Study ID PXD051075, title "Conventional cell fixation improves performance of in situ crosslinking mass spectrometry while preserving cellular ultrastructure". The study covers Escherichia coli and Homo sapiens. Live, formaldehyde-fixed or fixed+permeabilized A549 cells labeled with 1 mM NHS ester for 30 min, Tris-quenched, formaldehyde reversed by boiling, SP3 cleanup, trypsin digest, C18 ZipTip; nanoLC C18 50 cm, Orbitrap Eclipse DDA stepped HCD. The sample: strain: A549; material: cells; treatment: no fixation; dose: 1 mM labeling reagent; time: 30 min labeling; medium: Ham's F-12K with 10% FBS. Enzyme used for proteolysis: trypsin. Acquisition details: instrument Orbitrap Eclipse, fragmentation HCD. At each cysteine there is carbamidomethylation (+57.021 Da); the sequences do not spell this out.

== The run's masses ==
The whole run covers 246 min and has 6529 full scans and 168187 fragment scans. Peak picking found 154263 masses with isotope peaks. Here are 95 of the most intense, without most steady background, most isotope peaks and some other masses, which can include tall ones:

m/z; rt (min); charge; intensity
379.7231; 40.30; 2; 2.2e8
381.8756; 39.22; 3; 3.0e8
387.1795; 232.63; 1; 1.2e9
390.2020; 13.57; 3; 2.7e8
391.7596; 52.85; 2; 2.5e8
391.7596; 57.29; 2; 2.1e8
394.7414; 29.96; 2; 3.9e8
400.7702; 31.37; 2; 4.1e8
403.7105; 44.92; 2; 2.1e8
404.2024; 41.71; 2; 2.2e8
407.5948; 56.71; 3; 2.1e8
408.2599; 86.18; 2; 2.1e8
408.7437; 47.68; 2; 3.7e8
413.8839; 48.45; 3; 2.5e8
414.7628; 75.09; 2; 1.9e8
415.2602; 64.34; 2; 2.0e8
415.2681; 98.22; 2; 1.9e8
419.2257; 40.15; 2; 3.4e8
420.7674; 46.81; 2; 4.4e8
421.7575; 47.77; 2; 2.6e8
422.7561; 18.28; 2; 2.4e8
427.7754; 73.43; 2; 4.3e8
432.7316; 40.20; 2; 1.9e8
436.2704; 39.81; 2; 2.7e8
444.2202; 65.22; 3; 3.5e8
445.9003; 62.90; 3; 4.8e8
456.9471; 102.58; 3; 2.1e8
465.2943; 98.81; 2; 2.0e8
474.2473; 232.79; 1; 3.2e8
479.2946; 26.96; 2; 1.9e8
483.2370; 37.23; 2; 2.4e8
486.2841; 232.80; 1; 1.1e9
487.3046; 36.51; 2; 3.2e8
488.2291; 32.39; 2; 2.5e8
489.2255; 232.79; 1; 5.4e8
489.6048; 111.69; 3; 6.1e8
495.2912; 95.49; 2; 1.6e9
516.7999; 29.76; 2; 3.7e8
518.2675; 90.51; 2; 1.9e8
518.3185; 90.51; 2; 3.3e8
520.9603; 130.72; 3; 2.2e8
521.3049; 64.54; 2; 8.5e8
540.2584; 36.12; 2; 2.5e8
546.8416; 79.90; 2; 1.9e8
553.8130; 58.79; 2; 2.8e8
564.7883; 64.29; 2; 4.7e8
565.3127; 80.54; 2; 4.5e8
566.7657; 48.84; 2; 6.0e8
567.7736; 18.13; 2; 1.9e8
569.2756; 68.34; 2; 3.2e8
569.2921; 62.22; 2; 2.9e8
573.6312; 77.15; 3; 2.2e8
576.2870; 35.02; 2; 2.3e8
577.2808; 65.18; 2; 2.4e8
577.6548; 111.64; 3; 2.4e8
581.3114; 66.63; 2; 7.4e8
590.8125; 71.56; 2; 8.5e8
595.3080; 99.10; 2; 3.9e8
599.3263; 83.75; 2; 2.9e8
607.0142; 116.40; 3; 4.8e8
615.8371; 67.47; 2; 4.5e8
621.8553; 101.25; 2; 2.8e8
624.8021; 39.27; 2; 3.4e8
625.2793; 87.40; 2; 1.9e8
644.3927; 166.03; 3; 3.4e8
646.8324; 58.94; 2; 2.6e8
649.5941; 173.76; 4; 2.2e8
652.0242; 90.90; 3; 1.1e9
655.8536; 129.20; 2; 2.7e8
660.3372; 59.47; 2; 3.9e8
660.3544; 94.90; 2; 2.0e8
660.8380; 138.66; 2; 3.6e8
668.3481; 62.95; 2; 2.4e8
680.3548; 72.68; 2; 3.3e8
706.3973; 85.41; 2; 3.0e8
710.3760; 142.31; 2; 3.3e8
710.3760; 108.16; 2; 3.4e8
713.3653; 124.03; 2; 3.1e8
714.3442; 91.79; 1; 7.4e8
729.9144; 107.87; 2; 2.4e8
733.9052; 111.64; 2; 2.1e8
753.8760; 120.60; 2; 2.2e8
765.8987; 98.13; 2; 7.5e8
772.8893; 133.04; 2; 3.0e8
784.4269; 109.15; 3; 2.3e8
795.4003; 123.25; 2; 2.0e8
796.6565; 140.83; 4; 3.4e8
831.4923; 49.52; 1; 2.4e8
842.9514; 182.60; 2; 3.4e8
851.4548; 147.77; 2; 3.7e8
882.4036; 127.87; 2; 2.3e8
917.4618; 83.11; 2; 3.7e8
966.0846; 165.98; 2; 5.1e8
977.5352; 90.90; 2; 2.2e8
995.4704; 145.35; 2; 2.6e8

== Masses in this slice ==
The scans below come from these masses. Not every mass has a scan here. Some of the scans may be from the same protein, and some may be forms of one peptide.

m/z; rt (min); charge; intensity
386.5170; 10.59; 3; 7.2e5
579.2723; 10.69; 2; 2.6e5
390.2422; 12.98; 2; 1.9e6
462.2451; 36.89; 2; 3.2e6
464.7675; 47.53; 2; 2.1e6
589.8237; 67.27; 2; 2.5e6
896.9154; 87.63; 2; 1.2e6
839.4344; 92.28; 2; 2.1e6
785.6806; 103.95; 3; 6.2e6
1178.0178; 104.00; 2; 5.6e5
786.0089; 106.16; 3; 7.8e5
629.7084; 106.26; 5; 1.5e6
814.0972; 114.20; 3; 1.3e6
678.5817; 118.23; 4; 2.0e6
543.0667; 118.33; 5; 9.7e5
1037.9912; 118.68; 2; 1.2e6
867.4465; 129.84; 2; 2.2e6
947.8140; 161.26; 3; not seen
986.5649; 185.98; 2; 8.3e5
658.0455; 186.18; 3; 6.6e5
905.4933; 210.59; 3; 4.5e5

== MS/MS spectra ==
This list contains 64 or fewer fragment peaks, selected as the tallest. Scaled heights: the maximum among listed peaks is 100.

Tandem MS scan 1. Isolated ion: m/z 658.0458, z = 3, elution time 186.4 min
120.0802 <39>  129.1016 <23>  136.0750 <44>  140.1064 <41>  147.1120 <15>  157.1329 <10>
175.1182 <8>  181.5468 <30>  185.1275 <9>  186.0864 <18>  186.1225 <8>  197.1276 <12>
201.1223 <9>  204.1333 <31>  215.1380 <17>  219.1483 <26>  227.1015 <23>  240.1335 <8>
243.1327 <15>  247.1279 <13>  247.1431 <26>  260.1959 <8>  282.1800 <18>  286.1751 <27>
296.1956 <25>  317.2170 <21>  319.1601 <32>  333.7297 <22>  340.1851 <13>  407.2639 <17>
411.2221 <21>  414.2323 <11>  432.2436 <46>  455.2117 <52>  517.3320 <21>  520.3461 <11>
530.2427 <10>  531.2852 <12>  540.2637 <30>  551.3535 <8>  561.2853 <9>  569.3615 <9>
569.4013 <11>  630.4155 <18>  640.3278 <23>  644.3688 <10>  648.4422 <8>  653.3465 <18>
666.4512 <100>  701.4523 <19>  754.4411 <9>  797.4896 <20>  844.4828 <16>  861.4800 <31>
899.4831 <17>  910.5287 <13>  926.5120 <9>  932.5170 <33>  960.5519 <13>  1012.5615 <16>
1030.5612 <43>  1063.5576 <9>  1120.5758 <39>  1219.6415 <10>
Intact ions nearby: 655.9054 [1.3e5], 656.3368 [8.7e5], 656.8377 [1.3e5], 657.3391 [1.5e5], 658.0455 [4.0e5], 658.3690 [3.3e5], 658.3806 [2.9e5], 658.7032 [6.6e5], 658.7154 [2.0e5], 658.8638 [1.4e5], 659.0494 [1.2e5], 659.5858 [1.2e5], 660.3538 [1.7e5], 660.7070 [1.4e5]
First choice: VFLPK(+56.03)EELYMPPLVIK
Estimated probability: 0.85
Other candidates: something else, 0.15
From: Myoferlin (MYOF, Q9NZM1)
Labelled peaks: 666.4512 y6 | 136.0750 Y immonium | 120.0802 F immonium | 540.2637 int PK(+56.03)EE | 219.1483 a2 | 247.1431 b2 | 129.1016 y1-18 | 333.7297 y6^2 | 411.2221 int PK(+56.03)E | 797.4896 y7 | 653.3465 int PK(+56.03)EEL | 407.2639 int PPLV | 899.4831 b7 | 1012.5615 b8 | 147.1120 y1 | 960.5519 y8 | 520.3461 int PPLVI | 569.4013 y5 | 260.1959 y2

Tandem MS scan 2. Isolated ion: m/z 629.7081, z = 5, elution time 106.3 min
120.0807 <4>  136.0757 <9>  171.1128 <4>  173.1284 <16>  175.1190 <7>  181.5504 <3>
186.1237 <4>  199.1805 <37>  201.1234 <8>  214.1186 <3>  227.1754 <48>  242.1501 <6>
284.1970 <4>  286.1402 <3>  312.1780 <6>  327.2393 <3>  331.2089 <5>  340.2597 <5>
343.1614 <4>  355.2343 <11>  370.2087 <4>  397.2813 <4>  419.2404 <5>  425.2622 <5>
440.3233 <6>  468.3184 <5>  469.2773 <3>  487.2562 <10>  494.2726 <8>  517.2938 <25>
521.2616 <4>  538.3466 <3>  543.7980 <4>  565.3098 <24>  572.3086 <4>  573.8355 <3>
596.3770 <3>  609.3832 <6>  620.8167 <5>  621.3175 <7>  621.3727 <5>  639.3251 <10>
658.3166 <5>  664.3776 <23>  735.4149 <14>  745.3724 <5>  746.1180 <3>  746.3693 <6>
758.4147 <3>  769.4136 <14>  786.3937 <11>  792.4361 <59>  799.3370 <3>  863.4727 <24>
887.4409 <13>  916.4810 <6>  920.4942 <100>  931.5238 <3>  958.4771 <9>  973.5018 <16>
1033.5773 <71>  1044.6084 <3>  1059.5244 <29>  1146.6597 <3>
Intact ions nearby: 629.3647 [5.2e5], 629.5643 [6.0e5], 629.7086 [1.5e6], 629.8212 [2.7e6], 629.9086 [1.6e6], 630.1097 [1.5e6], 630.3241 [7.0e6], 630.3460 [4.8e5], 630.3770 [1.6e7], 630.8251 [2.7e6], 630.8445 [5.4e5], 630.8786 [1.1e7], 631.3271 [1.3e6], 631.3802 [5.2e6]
First choice: YGGRDYSLDEFEANKILHQHLGAPEER
Estimated probability: 0.60
Other candidates: something else, 0.40
From: Myoferlin (MYOF, Q9NZM1), if the peptide is right
Labelled peaks: 136.0757 Y immonium | 175.1190 y1 | 658.3166 y6 | 120.0807 F immonium | 799.3370 b7
Likely also present: LLLGAGAVAYGVR, charge 2, m/z 630.38; its peaks: 227.1754 b2 | 331.2089 y3 | 340.2597 b3 | 397.2813 b4 | 468.3184 b5 | 494.2726 y4 | 565.3098 y5 | 596.3770 b7 | 664.3776 y6 | 735.4149 y7 | 792.4361 y8 | 863.4727 y9 | 920.4942 y10 | 1033.5773 y11 | 1146.6597 y12

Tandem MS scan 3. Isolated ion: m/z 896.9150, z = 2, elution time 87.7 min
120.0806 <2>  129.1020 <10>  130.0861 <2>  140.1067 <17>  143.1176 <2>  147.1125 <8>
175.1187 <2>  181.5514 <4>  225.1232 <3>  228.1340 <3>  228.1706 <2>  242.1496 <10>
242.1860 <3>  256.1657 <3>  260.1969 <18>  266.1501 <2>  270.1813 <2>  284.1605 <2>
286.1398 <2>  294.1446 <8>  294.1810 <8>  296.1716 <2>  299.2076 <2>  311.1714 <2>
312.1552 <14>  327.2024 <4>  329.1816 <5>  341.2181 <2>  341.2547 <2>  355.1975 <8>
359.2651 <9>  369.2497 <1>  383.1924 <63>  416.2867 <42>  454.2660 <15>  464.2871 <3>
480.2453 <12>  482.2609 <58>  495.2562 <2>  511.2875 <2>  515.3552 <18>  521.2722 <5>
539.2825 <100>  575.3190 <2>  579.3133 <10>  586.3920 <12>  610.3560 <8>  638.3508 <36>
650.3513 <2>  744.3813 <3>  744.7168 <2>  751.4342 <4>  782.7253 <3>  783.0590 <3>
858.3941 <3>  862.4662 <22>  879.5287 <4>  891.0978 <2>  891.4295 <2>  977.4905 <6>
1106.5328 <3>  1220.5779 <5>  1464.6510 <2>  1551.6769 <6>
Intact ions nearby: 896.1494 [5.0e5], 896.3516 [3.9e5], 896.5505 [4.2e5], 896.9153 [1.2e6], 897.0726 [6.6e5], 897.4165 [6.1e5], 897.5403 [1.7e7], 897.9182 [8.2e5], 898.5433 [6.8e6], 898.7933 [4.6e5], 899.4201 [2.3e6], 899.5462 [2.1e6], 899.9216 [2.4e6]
First choice: GK(+56.03)SDENEDPSVVGEFK
Estimated probability: 0.90
Other candidates: none
From: Myoferlin (MYOF, Q9NZM1)
Labelled peaks: 862.4662 y8 | 312.1552 b3-17 | 480.2453 y4 | 242.1496 b2 | 129.1020 y1-18 | 579.3133 y5 | 294.1810 y2 | 147.1125 y1 | 1551.6769 y14 | 977.4905 y9 | 329.1816 b3 | 1220.5779 y11 | 1106.5328 y10 | 225.1232 b2-17 | 120.0806 F immonium | 1464.6510 y13 | 311.1714 b3-18 | 130.0861 y1-17

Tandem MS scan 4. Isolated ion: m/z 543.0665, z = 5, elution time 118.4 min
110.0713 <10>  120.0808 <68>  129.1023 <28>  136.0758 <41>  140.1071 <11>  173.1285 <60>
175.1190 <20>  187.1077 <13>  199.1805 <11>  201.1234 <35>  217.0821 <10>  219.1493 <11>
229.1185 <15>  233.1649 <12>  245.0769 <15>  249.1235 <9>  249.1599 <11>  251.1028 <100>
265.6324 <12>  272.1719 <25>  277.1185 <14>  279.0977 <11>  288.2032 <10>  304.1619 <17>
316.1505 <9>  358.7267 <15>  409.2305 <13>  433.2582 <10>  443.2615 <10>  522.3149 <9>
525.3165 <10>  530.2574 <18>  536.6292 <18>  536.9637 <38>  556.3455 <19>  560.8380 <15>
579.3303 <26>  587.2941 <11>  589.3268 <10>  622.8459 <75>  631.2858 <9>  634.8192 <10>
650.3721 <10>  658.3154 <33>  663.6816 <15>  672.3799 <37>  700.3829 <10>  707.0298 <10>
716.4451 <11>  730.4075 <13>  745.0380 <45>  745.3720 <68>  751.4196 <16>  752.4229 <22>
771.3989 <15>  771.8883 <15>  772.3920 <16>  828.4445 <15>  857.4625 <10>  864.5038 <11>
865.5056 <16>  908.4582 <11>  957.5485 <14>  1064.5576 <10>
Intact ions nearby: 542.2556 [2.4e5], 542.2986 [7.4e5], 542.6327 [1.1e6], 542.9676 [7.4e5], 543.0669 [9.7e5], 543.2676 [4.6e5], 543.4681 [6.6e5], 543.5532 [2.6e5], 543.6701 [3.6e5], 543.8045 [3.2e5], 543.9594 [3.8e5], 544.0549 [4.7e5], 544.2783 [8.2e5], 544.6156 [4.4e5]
First choice: DYSLDEFEANKILHQHLGAPEER
Estimated probability: 0.99
Other candidates: none
From: Myoferlin (MYOF, Q9NZM1)
Labelled peaks: 251.1028 a2 | 745.3720 y19^3+i | 120.0808 F immonium | 745.0380 y19^3 | 136.0758 Y immonium | 658.3154 y6 | 175.1190 y1 | 530.2574 y4 | 304.1619 y2 | 771.3989 y7 | 663.6816 y17^3 | 265.6324 y4^2 | 587.2941 y10^2 | 279.0977 b2 | 908.4582 y8 | 110.0713 H immonium | 700.3829 y12^2 | 316.1505 int SLD
Likely also present: QTFEAAILTQLHPR, charge 3, m/z 542.30; its peaks: 272.1719 y2 | 409.2305 y3 | 522.3149 y4 | 650.3721 y5 | 751.4196 y6 | 864.5038 y7

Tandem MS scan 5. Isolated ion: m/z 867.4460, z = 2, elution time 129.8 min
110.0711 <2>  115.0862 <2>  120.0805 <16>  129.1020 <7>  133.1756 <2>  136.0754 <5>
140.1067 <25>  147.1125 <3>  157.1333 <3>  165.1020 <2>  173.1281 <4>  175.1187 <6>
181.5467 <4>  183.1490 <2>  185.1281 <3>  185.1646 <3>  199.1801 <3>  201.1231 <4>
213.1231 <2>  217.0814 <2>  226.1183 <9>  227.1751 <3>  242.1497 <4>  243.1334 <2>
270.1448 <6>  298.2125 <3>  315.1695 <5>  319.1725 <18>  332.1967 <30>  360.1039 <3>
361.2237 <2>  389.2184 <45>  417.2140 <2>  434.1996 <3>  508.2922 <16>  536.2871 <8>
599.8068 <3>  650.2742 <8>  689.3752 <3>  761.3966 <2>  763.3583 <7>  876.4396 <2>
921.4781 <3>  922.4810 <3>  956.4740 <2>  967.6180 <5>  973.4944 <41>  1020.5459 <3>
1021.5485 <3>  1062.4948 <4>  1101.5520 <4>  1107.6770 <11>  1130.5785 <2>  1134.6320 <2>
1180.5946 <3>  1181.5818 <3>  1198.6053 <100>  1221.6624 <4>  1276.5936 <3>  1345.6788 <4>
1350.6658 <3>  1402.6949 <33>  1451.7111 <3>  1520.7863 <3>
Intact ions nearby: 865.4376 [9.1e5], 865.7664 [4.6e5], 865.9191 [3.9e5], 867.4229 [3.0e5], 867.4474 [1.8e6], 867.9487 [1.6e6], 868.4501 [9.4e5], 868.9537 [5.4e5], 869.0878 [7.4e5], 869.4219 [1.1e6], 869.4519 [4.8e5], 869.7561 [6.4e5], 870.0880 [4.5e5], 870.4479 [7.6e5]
First choice: FK(+56.03)GFPQPILSEDGSR
Estimated probability: 0.90
Other candidates: none
From: Myoferlin (MYOF, Q9NZM1)
Labelled peaks: 1198.6053 y11 | 389.2184 b3 | 973.4944 y9 | 1402.6949 y13 | 332.1967 b2 | 319.1725 y3 | 120.0805 F immonium | 508.2922 a4 | 226.1183 int PQ | 650.2742 y6 | 536.2871 b4 | 763.3583 y7 | 175.1187 y1 | 315.1695 b2-17 | 1345.6788 y12 | 242.1497 int K(+56.03)G | 1101.5520 y10 | 173.1281 int LS-28 | 201.1231 int LS | 599.8068 y11^2 | 434.1996 y4 | 1180.5946 y11-18 | 1181.5818 y11-17 | 227.1751 int IL | 199.1801 int IL-28 | 761.3966 b6 | 217.0814 int SE | 361.2237 a3 | 956.4740 y9-17 | 876.4396 y8

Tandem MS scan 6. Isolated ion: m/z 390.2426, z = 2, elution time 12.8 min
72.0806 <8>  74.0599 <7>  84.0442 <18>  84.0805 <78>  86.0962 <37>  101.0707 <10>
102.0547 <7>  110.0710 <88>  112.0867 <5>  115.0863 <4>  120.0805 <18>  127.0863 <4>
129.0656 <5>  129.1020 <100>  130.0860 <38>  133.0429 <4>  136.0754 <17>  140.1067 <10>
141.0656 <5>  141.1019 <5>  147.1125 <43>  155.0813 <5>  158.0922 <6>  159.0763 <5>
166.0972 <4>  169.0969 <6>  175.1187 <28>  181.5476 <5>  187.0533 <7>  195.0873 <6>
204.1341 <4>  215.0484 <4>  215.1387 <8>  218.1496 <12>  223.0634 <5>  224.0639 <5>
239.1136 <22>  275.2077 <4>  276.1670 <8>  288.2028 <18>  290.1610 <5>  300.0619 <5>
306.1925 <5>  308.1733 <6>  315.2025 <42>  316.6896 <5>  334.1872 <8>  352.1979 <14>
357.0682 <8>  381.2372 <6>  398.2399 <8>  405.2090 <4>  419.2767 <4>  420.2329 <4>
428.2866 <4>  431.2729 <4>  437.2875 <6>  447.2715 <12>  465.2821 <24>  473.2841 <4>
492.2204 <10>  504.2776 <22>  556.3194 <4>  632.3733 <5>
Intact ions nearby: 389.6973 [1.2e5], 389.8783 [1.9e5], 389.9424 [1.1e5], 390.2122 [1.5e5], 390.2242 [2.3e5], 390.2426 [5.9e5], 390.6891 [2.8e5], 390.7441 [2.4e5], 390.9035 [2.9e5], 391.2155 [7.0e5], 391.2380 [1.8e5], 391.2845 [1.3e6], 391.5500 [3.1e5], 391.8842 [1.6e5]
First choice: HTIIPAK
Estimated probability: 0.99
Other candidates: none
From: Myoferlin (MYOF, Q9NZM1)
Labelled peaks: 129.1020 y1-18 | 110.0710 H immonium | 84.0805 K-17 immonium | 147.1125 y1 | 315.2025 y3 | 130.0860 y1-17 | 86.0962 L/I immonium | 465.2821 b4 | 239.1136 b2 | 352.1979 b3 | 218.1496 y2 | 447.2715 b4-18 | 334.1872 b3-18 | 74.0599 T immonium | 437.2875 a4 | 381.2372 p-18^2 | 428.2866 y4

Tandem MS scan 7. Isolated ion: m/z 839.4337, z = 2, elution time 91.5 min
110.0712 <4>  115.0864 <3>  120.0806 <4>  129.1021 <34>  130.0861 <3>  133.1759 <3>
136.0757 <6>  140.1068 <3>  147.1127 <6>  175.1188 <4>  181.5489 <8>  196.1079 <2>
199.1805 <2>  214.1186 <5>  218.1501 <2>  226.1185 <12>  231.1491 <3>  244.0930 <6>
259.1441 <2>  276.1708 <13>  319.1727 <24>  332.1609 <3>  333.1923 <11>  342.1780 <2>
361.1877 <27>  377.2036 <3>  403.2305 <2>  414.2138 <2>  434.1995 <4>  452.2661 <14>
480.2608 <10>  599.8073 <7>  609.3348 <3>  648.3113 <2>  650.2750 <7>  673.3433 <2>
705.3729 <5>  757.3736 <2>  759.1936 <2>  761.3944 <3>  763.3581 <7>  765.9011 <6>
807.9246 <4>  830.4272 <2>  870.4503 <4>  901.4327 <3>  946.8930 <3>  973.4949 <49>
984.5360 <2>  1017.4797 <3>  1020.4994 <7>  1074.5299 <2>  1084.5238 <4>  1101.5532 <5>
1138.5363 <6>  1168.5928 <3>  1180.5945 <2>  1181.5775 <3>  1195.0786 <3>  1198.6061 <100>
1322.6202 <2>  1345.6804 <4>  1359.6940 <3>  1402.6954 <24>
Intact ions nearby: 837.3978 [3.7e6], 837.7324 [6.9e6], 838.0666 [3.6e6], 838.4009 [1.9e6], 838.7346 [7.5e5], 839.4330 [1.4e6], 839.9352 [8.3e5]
Relative to scan 5, this peptide measures about 56.02 Da lighter. The peaks in common include scan 5's y6, y7, y9, y10, y11, y11^2, y12 and y13. Moved by the same mass: that scan's b2 to 276.1708, b3 to 333.1923, b4 to 480.2608, b6 to 705.3729.
First choice: FKGFPQPILSEDGSR
Estimated probability: 0.99
Other candidates: none
From: Myoferlin (MYOF, Q9NZM1)
Labelled peaks: 1198.6061 y11 | 973.4949 y9 | 319.1727 y3 | 1402.6954 y13 | 452.2661 a4 | 276.1708 b2 | 226.1185 int PQ | 333.1923 b3 | 480.2608 b4 | 763.3581 y7 | 650.2750 y6 | 599.8073 y11^2 | 765.9011 y14^2 | 1101.5532 y10 | 705.3729 b6 | 120.0806 F immonium | 1345.6804 y12 | 434.1995 y4 | 175.1188 y1 | 1084.5238 y10-17 | 1181.5775 y11-17 | 1359.6940 b12 | 1180.5945 y11-18 | 259.1441 b2-17 | 830.4272 p-18^2 | 673.3433 y12^2

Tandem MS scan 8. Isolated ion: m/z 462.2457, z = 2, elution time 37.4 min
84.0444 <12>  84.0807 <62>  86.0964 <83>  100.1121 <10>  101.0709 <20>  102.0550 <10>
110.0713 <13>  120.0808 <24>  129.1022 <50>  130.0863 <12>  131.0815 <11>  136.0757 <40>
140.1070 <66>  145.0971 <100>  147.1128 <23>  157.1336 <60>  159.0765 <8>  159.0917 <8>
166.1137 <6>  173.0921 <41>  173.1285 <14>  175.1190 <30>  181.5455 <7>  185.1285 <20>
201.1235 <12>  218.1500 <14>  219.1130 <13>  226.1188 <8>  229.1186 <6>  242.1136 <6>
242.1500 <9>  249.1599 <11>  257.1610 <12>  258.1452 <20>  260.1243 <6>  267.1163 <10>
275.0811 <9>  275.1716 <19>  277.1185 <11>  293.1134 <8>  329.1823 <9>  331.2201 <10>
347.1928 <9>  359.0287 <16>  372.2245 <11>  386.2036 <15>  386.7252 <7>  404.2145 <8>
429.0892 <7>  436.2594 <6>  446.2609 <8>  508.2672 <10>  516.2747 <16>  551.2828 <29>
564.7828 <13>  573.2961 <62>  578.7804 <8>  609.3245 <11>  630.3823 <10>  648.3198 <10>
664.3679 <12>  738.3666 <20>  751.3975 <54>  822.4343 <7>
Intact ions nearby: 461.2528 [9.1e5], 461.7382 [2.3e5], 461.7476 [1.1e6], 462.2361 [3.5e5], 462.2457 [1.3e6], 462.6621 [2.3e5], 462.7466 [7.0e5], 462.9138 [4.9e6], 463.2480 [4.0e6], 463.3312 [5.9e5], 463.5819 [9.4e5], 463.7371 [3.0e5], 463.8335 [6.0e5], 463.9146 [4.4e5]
First choice: TASLFEQK
Estimated probability: 0.99
Other candidates: none
From: Myoferlin (MYOF, Q9NZM1)
Labelled peaks: 145.0971 a2 | 86.0964 L/I immonium | 84.0807 K-17 immonium | 751.3975 y6 | 129.1022 y1-18 | 173.0921 b2 | 551.2828 y4 | 120.0808 F immonium | 147.1128 y1 | 258.1452 y2-17 | 101.0709 Q immonium | 275.1716 y2 | 386.2036 y3-18 | 257.1610 y2-18 | 130.0863 y1-17 | 84.0444 E-18 immonium | 664.3679 y5 | 102.0550 E immonium | 404.2145 y3 | 822.4343 y7 | 242.1136 b3-18 | 260.1243 b3

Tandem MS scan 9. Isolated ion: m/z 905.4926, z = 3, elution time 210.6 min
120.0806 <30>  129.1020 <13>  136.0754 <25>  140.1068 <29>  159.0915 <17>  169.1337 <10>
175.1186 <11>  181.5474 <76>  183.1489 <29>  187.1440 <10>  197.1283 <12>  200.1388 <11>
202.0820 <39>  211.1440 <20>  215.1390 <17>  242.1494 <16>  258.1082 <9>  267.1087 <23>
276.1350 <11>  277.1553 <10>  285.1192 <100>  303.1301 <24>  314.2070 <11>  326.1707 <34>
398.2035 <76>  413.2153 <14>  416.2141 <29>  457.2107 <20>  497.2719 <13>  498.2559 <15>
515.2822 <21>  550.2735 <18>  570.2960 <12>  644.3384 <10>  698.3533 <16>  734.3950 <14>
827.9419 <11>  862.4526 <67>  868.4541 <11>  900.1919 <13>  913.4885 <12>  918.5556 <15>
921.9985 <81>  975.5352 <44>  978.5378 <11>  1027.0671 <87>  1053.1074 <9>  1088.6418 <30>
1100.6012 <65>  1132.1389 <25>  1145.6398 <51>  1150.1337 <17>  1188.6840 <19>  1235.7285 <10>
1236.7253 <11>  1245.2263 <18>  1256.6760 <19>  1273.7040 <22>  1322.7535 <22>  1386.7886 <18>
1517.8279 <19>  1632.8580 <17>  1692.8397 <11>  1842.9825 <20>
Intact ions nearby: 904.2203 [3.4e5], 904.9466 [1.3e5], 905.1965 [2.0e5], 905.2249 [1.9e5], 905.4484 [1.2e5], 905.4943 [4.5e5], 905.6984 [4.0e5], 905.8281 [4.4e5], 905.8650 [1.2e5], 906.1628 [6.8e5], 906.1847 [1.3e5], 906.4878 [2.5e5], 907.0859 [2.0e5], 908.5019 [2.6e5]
First choice: NSTIVFPLPIDMLQGIIGAK(+56.03)HSHLG
Estimated probability: 0.90
Other candidates: none
From: Stomatin (STOM, P27105)
Labelled peaks: 285.1192 b3-18 | 1027.0671 y19^2 | 921.9985 y17^2 | 398.2035 b4-18 | 862.4526 y8 | 1100.6012 y20^2 | 1145.6398 y11 | 975.5352 y9 | 202.0820 b2 | 326.1707 int PID | 120.0806 F immonium | 183.1489 int PL-28 | 416.2141 b4 | 303.1301 b3 | 1273.7040 y12 | 515.2822 b5 | 457.2107 int PIDM | 211.1440 int PL | 1842.9825 y17 | 1517.8279 y14 | 1256.6760 y12-17 | 1386.7886 y13 | 550.2735 y5 | 215.1390 int TI | 1632.8580 y15 | 1150.1337 y21^2 | 242.1494 int LQ | 698.3533 int PIDMLQ | 498.2559 b5-17 | 413.2153 y4 | 734.3950 y6 | 497.2719 b5-18 | 197.1283 int TI-18 | 570.2960 int PIDML | 913.4885 y17-17^2 | 978.5378 y18^2 | 314.2070 int TIV | 187.1440 int TI-28 | 644.3384 b6-18

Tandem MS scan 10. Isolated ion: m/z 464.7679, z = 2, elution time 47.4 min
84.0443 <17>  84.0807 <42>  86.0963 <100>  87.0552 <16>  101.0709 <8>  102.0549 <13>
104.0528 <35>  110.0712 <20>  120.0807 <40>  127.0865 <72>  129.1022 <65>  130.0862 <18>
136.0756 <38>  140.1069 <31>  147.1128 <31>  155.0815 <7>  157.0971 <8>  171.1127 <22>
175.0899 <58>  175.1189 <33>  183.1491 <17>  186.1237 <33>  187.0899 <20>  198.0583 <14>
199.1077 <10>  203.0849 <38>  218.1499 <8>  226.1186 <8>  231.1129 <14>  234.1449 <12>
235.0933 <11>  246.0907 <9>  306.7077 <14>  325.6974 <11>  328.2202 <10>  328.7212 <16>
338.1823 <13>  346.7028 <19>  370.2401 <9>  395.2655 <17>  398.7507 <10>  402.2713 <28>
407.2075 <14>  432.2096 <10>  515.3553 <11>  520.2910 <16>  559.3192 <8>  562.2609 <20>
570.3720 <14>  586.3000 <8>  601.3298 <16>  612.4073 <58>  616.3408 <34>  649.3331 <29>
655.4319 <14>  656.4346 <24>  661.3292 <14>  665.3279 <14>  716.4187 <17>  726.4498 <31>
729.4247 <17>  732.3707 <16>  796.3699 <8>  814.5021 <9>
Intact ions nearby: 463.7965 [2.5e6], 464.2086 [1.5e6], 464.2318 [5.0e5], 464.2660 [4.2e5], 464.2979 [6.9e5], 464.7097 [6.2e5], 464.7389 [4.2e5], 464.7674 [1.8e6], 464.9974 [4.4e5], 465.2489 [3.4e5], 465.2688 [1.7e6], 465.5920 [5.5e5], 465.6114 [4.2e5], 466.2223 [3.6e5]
First choice: AMNPLK(+56.03)AK
Estimated probability: 0.90
Other candidates: none
From: Myoferlin (MYOF, Q9NZM1)
Labelled peaks: 86.0963 L/I immonium | 129.1022 y1-18 | 175.0899 a2 | 612.4073 y5 | 84.0807 K-17 immonium | 203.0849 b2 | 104.0528 M immonium | 726.4498 y6 | 147.1128 y1 | 402.2713 y3 | 130.0862 y1-17 | 395.2655 int PLK(+56.03) | 87.0552 N immonium | 306.7077 y5^2 | 515.3553 y4 | 218.1499 y2

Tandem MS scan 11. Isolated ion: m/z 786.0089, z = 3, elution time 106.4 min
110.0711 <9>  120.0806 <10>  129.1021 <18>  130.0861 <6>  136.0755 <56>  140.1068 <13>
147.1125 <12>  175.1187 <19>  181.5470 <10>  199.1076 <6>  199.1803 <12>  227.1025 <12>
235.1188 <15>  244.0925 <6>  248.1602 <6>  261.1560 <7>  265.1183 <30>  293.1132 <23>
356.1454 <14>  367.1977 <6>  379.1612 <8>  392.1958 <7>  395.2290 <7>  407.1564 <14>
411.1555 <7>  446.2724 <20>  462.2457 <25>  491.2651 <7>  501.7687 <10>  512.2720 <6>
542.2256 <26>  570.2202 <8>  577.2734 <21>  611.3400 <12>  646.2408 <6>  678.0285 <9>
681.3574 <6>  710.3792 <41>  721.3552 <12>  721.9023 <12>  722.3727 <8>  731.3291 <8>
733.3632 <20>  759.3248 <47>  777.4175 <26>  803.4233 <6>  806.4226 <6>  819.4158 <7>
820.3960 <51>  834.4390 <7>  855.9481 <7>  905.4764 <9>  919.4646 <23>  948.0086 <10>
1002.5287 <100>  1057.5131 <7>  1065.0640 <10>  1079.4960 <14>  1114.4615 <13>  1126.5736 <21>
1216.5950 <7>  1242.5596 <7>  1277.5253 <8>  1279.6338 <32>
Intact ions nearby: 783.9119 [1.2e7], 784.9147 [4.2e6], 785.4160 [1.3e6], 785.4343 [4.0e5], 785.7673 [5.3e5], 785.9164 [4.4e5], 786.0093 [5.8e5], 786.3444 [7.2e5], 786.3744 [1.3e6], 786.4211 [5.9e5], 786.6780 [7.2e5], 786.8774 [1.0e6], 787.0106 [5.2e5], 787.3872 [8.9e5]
First choice: FGSHCGIPEEYCVSGVN(+0.98)TWR
Estimated probability: 0.99
Other candidates: none
From: Myoferlin (MYOF, Q9NZM1)
Labelled peaks: 136.0755 Y immonium | 820.3960 y7 | 759.3248 b7 | 462.2457 y3 | 919.4646 y8 | 577.2734 y4 | 733.3632 y6 | 175.1187 y1 | 356.1454 int PEE | 1079.4960 y9 | 1114.4615 b10 | 120.0806 F immonium | 110.0711 H immonium | 1277.5253 b11 | 731.3291 a7 | 1242.5596 y10 | 646.2408 b6

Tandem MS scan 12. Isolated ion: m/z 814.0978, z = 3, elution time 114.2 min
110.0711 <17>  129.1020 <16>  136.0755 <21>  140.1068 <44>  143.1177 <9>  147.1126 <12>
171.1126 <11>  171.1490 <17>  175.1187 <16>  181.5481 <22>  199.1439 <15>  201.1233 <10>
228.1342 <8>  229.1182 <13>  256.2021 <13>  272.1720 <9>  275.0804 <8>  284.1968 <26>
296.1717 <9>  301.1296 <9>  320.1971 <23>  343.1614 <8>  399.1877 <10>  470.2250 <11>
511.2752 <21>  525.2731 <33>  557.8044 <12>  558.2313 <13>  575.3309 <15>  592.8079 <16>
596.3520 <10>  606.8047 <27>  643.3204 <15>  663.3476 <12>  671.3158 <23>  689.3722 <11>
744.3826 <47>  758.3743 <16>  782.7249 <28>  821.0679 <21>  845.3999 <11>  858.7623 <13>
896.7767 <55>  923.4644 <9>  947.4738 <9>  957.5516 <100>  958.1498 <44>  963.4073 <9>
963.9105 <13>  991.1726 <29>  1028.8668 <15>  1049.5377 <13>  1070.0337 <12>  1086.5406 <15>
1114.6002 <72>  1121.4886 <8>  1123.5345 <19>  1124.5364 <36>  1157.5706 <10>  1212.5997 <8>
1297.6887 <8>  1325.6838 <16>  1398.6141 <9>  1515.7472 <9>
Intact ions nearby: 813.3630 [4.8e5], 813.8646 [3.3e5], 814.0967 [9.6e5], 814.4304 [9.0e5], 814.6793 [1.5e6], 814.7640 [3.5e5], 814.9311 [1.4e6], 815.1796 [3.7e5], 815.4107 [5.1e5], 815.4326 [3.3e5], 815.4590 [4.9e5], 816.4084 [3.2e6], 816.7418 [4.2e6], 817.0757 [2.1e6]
First choice: K(+56.03)VIEDRDHYIPNTLNPVFGR selected as M+1
Estimated probability: 0.40
Other candidates: something else, 0.60
From: Myoferlin (MYOF, Q9NZM1), if the peptide is right
Labelled peaks: 1114.6002 y10 | 525.2731 b8^2 | 606.8047 b9^2 | 284.1968 b2 | 136.0755 Y immonium | 110.0711 H immonium | 175.1187 y1 | 1325.6838 b10 | 575.3309 y5 | 199.1439 b3^2 | 256.2021 a2 | 1049.5377 b8 | 1070.0337 y18-17^2 | 663.3476 b10^2 | 557.8044 y10^2 | 689.3722 y6 | 1297.6887 a10 | 1212.5997 b9

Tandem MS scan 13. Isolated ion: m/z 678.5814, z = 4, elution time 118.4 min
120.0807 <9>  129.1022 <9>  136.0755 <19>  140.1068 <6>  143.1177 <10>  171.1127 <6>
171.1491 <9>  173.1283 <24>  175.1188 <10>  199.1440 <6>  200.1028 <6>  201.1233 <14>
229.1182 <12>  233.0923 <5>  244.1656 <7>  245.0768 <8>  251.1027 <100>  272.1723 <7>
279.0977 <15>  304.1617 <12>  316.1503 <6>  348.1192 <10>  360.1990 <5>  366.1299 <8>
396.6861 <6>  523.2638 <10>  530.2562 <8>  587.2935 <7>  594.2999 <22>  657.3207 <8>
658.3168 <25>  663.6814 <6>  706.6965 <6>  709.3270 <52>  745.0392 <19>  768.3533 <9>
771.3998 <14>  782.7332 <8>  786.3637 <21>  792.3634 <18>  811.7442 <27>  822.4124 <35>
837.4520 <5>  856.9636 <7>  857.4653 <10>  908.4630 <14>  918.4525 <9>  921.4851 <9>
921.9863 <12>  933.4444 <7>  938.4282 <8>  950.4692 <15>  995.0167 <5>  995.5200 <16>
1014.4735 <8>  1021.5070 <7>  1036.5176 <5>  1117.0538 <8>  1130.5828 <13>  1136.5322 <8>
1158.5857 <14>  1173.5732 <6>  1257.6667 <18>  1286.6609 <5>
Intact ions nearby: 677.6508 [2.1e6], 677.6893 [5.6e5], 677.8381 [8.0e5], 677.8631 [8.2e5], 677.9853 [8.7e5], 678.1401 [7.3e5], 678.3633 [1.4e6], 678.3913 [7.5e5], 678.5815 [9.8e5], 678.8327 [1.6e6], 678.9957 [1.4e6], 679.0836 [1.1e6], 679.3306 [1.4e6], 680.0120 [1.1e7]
Same neutral mass as scan 4, in a different charge state and at about the same time. Shared peaks include scan 4's y2, y4, y6, y7, y8, y10^2, y17^3 and y19^3.
First choice: DYSLDEFEANKILHQHLGAPEER
Estimated probability: 0.99
Other candidates: none
From: Myoferlin (MYOF, Q9NZM1)
Labelled peaks: 251.1027 a2 | 811.7442 y21^3 | 658.3168 y6 | 173.1283 int SL-28 | 745.0392 y19^3 | 136.0755 Y immonium | 279.0977 b2 | 908.4630 y8 | 201.1233 int SL | 771.3998 y7 | 921.9863 y16^2+i | 304.1617 y2 | 229.1182 int LD | 175.1188 y1 | 348.1192 b3-18 | 143.1177 int LG-28 | 857.4653 y15^2+i | 921.4851 y16^2 | 120.0807 F immonium | 366.1299 b3 | 782.7332 y20^3 | 1117.0538 y19^2 | 530.2562 y4 | 245.0768 int DE | 587.2935 y10^2 | 856.9636 y15^2 | 663.6814 y17^3 | 1173.5732 y10 | 706.6965 y18^3 | 171.1127 int LG | 316.1503 int SLD | 1036.5176 y9 | 995.0167 y17^2 | 1286.6609 y11

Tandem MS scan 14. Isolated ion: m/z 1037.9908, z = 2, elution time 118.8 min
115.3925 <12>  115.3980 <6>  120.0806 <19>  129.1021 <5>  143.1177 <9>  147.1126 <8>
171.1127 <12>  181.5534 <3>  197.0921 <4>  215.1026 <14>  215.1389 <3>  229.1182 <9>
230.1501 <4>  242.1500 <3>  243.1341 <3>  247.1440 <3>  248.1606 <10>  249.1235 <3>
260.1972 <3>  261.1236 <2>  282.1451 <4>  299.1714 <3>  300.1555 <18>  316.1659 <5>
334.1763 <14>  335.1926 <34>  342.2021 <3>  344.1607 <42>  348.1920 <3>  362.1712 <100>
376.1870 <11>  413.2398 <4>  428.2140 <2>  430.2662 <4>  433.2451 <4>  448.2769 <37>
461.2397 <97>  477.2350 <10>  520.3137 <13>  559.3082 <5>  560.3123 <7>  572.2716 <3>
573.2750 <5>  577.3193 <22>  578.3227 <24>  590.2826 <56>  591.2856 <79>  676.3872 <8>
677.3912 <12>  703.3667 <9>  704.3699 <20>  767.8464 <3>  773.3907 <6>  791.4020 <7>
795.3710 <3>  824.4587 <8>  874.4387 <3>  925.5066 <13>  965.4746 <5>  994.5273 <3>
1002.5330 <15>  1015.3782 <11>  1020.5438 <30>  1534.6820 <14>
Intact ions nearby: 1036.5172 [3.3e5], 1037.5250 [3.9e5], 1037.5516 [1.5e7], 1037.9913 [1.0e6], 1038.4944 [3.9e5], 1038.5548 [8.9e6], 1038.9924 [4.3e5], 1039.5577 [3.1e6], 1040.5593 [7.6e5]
First choice: GLELQPQDNN(+0.98)GLCDPYIK
Estimated probability: 0.75
Other candidates: GLELQPQDN(+0.98)NGLCDPYIK, 0.10; something else, 0.15
From: Myoferlin (MYOF, Q9NZM1)
Labelled peaks, assuming the first: 300.1555 b3 | 1534.6820 y13 | 520.3137 y4 | 171.1127 b2 | 143.1177 a2 | 147.1126 y1 | 129.1021 y1-18 | 965.4746 y8 | 282.1451 b3-18 | 413.2398 b4 | 767.8464 y13^2 | 795.3710 y6 | 260.1972 y2

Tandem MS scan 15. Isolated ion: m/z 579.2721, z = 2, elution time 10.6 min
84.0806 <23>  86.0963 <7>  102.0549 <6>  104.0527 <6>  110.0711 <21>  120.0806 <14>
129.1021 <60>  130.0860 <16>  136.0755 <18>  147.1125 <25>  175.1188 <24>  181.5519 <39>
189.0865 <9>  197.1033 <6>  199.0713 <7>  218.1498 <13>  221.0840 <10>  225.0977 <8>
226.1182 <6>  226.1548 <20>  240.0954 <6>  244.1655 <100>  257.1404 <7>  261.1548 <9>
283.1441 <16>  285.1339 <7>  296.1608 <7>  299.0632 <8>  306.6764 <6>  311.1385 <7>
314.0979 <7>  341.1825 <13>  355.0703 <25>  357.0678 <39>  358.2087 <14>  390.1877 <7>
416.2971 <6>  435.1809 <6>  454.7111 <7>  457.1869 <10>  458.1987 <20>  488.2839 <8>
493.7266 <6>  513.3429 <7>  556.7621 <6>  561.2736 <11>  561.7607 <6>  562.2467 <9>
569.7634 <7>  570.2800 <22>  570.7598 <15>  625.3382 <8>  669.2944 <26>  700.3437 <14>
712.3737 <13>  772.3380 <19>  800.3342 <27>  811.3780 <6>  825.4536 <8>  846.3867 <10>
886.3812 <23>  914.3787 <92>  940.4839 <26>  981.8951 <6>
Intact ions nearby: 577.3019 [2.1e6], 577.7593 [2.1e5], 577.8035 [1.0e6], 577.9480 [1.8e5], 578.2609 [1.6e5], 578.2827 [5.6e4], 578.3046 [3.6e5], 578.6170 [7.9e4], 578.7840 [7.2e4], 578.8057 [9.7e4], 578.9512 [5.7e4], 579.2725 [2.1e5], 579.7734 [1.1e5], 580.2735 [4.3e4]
First choice: GRDEPNMNPK
Estimated probability: 0.99
Other candidates: none
From: Myoferlin (MYOF, Q9NZM1) (or a close relative)
Labelled peaks: 244.1655 y2 | 914.3787 b8 | 129.1021 y1-18 | 800.3342 b7 | 669.2944 b6 | 147.1125 y1 | 886.3812 a8 | 84.0806 K-17 immonium | 458.1987 b4 | 226.1548 y2-18 | 772.3380 a7 | 130.0860 y1-17 | 570.7598 p-17^2 | 700.3437 y6 | 358.2087 y3 | 341.1825 y3-17 | 457.1869 int PNMN | 197.1033 b2-17 | 811.3780 y7-18 | 102.0549 E immonium | 104.0527 M immonium

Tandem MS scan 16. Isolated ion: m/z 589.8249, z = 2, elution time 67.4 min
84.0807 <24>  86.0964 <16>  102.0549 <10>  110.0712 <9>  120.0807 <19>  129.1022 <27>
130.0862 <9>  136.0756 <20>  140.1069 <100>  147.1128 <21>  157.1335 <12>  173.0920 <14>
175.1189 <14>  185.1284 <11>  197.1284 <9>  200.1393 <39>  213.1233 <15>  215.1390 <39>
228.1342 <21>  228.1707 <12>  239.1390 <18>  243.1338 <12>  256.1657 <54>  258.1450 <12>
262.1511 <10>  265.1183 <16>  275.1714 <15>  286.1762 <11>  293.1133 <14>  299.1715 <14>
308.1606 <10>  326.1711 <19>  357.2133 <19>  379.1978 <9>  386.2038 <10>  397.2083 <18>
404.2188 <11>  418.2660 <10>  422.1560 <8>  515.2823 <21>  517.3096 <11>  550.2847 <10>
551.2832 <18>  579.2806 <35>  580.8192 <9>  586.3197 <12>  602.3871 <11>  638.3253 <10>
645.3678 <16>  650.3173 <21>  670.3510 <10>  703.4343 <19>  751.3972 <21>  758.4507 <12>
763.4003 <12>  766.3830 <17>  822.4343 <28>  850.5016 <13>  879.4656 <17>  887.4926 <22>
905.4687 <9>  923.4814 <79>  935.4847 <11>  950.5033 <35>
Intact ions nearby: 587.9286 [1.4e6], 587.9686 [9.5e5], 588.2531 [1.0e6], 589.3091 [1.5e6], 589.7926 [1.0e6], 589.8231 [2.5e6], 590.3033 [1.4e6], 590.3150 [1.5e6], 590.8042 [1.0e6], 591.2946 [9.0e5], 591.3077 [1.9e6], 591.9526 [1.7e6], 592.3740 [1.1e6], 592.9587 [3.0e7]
Compared with scan 8, the neutral mass is about 255.16 Da heavier. The peaks in common include scan 8's y1, y2, y4, y6 and y7. Moved by the same mass: scan 8's b3 to 515.2823 (b5 here).
First choice: AK(+56.03)TASLFEQK
Estimated probability: 0.90
Other candidates: none
From: Myoferlin (MYOF, Q9NZM1)
Labelled peaks: 923.4814 y8 | 256.1657 b2 | 822.4343 y7 | 129.1022 y1-18 | 84.0807 K-17 immonium | 751.3972 y6 | 147.1128 y1 | 515.2823 b5 | 120.0807 F immonium | 357.2133 b3 | 239.1390 b2-17 | 551.2832 y4 | 86.0964 L/I immonium | 275.1714 y2 | 258.1450 b5^2 | 228.1707 a2 | 386.2038 y3-18 | 102.0549 E immonium | 905.4687 y8-18 | 130.0862 y1-17 | 580.8192 p-18^2

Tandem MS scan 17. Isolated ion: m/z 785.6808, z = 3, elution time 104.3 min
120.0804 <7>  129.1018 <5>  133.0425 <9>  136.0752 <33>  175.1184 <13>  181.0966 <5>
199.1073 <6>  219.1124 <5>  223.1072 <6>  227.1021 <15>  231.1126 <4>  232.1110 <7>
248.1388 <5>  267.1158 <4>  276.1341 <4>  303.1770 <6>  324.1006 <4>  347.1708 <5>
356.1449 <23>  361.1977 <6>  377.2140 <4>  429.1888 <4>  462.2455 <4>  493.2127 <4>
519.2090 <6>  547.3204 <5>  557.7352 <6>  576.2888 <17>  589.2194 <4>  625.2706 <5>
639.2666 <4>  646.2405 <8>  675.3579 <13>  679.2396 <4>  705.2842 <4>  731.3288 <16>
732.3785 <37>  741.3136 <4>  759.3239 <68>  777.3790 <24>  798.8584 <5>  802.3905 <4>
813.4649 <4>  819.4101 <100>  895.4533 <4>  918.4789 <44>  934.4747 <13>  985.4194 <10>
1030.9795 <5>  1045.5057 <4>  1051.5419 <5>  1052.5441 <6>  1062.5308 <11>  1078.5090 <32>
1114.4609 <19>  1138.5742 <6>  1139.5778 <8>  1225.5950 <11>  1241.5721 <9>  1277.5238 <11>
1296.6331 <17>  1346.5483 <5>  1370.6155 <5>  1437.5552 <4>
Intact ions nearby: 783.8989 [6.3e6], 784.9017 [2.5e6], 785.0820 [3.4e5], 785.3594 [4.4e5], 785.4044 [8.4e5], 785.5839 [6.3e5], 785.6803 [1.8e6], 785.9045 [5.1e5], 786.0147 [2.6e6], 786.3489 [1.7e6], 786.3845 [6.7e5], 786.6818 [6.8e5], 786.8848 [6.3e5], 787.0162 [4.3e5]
Compared with scan 11, the neutral mass is about 0.98 Da lighter. Recurring here: that scan's b6, b7, b10, b11, y1 and y3. Moved by the same mass: that scan's y4 to 576.2888, y6 to 732.3785, y7 to 819.4101, y8 to 918.4789, y9 to 1078.5090.
First choice: FGSHCGIPEEYCVSGVNTWR
Estimated probability: 0.99
Other candidates: none
From: Myoferlin (MYOF, Q9NZM1)
Labelled peaks: 819.4101 y7 | 759.3239 b7 | 918.4789 y8 | 732.3785 y6 | 136.0752 Y immonium | 1078.5090 y9 | 356.1449 int PEE | 1114.4609 b10 | 576.2888 y4 | 731.3288 a7 | 227.1021 int PE | 675.3579 y5 | 175.1184 y1 | 1277.5238 b11 | 985.4194 b9 | 1241.5721 y10 | 133.0425 C(cam) immonium | 646.2405 b6 | 120.0804 F immonium | 199.1073 int PE-28 | 519.2090 int PEEY | 361.1977 y2 | 557.7352 b10^2 | 798.8584 y13^2 | 1370.6155 y11 | 741.3136 b7-18 | 589.2194 b5 | 429.1888 b4 | 802.3905 y7-17 | 493.2127 b9^2 | 462.2455 y3 | 324.1006 int YC | 639.2666 b11^2 | 1437.5552 b12 | 679.2396 int PEEYC
Likely also present: QFAYQNSWGLTTR, charge 2, m/z 786.38; its peaks: 276.1341 b2 | 347.1708 b3 | 377.2140 y3 | 547.3204 y5 | 934.4747 y8 | 1062.5308 y9 | 1225.5950 y10 | 1296.6331 y11

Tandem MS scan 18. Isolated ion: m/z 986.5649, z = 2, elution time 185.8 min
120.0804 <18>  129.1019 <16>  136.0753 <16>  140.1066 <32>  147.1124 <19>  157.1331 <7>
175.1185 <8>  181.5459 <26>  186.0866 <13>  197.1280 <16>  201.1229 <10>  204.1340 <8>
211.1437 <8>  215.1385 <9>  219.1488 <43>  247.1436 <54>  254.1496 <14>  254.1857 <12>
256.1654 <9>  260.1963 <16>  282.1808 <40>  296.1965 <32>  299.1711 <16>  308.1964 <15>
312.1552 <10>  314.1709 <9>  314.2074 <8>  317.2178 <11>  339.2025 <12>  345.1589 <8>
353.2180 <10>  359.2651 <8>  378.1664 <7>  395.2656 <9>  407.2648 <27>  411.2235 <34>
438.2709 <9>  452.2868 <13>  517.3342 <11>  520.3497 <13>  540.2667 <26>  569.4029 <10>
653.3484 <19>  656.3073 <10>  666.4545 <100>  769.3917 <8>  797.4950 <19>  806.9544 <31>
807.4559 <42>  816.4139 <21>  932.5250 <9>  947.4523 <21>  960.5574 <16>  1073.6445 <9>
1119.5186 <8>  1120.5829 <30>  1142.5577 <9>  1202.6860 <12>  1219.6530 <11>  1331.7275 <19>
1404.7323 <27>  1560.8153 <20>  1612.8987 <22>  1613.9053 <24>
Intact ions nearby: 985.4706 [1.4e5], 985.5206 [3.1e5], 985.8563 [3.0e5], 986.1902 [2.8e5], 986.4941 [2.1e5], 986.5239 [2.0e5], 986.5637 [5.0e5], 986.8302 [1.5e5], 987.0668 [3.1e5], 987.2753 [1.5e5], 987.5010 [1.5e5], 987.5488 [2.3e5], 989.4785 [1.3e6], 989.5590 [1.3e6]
Same neutral mass as scan 1, in a different charge state. Recurring here: scan 1's b2, y1, y2, y5, y6, y7 and y8.
First choice: VFLPK(+56.03)EELYMPPLVIK
Estimated probability: 0.90
Other candidates: none
From: Myoferlin (MYOF, Q9NZM1)
Labelled peaks: 666.4545 y6 | 247.1436 b2 | 219.1488 a2 | 807.4559 y13^2+i | 411.2235 int PK(+56.03)E | 806.9544 y13^2 | 407.2648 int PPLV | 540.2667 int PK(+56.03)EE | 1613.9053 y13+i | 1612.8987 y13 | 816.4139 int PK(+56.03)EELY | 147.1124 y1 | 653.3484 int PK(+56.03)EEL | 797.4950 y7 | 1331.7275 y11 | 120.0804 F immonium | 960.5574 y8 | 260.1963 y2 | 136.0753 Y immonium | 129.1019 y1-18 | 308.1964 int PPL | 520.3497 int PPLVI | 1202.6860 y10 | 569.4029 y5 | 1073.6445 y9 | 395.2656 int LPK(+56.03) | 359.2651 y3

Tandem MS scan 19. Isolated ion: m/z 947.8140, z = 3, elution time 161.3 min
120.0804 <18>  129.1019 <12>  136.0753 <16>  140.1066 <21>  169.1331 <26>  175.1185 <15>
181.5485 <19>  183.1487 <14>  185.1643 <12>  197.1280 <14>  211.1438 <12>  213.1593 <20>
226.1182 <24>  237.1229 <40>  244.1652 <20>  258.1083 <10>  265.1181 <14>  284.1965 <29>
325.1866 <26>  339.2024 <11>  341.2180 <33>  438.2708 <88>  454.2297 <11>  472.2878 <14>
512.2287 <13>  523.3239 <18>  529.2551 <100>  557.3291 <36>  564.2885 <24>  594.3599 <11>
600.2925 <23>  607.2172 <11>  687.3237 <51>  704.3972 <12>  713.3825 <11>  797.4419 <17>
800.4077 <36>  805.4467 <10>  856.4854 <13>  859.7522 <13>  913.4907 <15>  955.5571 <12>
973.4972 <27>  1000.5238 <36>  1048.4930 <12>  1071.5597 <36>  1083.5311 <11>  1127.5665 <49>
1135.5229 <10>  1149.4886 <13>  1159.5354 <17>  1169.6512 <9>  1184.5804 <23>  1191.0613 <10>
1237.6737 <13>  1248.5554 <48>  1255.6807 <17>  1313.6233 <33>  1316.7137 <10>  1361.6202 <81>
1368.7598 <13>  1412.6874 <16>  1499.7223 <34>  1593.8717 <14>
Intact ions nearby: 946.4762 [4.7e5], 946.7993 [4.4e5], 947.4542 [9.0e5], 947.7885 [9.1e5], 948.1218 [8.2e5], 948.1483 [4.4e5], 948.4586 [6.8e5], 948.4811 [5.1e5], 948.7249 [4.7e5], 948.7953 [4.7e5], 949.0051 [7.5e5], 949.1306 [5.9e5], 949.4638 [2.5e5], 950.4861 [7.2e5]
First choice: CDPYAGKEDIVPQLK(+56.03)ASLLSAPPCR
Estimated probability: 0.90
Other candidates: none
From: Myoferlin (MYOF, Q9NZM1)
Labelled peaks: 529.2551 y4 | 438.2708 int IVPQ | 687.3237 y6 | 1248.5554 b11 | 1000.5238 y9 | 1071.5597 y10 | 800.4077 y7 | 325.1866 int VPQ | 600.2925 y5 | 523.3239 int PQLK(+56.03) | 797.4419 y14^2 | 1255.6807 y11 | 136.0753 Y immonium | 175.1185 y1 | 913.4907 y8 | 1593.8717 y14 | 1237.6737 y11-18 | 1149.4886 b10 | 512.2287 y4-17 | 1368.7598 y12 | 339.2024 int PQL | 607.2172 b5 | 594.3599 int PQLK(+56.03)A

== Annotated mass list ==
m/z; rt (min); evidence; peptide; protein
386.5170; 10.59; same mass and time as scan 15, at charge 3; GRDEPNMNPK; MYOF (or a close relative)
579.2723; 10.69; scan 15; GRDEPNMNPK; MYOF (or a close relative)
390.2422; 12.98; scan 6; HTIIPAK; MYOF
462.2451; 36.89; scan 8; TASLFEQK; MYOF
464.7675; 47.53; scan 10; AMNPLK(+56.03)AK; MYOF
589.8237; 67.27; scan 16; AK(+56.03)TASLFEQK; MYOF
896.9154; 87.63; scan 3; GK(+56.03)SDENEDPSVVGEFK; MYOF
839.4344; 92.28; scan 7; FKGFPQPILSEDGSR; MYOF
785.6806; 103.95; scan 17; FGSHCGIPEEYCVSGVNTWR; MYOF
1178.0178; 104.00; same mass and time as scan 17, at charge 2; FGSHCGIPEEYCVSGVNTWR; MYOF
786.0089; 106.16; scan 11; FGSHCGIPEEYCVSGVN(+0.98)TWR; MYOF
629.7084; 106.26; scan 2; YGGRDYSLDEFEANKILHQHLGAPEER (uncertain); MYOF, if the peptide is right
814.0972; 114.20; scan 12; K(+56.03)VIEDRDHYIPNTLNPVFGR selected as M+1 (only a guess); MYOF, if the peptide is right
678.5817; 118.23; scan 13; DYSLDEFEANKILHQHLGAPEER; MYOF
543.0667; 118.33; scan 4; DYSLDEFEANKILHQHLGAPEER; MYOF
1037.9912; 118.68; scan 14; GLELQPQDNN(+0.98)GLCDPYIK (site uncertain); MYOF
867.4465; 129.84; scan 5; FK(+56.03)GFPQPILSEDGSR; MYOF
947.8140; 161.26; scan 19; CDPYAGKEDIVPQLK(+56.03)ASLLSAPPCR; MYOF
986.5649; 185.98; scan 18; VFLPK(+56.03)EELYMPPLVIK; MYOF
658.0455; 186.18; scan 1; VFLPK(+56.03)EELYMPPLVIK; MYOF
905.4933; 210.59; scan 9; NSTIVFPLPIDMLQGIIGAK(+56.03)HSHLG; STOM

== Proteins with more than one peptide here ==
- Scans 1, 3, 4, 5, 6, 7, 8, 10, 11, 13, 14, 15, 16, 17, 18 and 19: 12 peptides of Myoferlin (MYOF, Q9NZM1). These scans cover residues 1361-1376, 1402-1426, 1506-1521, 1562-1579, 1649-1668, 1683-1697, 1704-1726, 1908-1914, 1929-1944 and 1986-1995 of its 2061 residues. 1 of the peptides could also come from a close relative. Scans 2 and 12 may belong here too.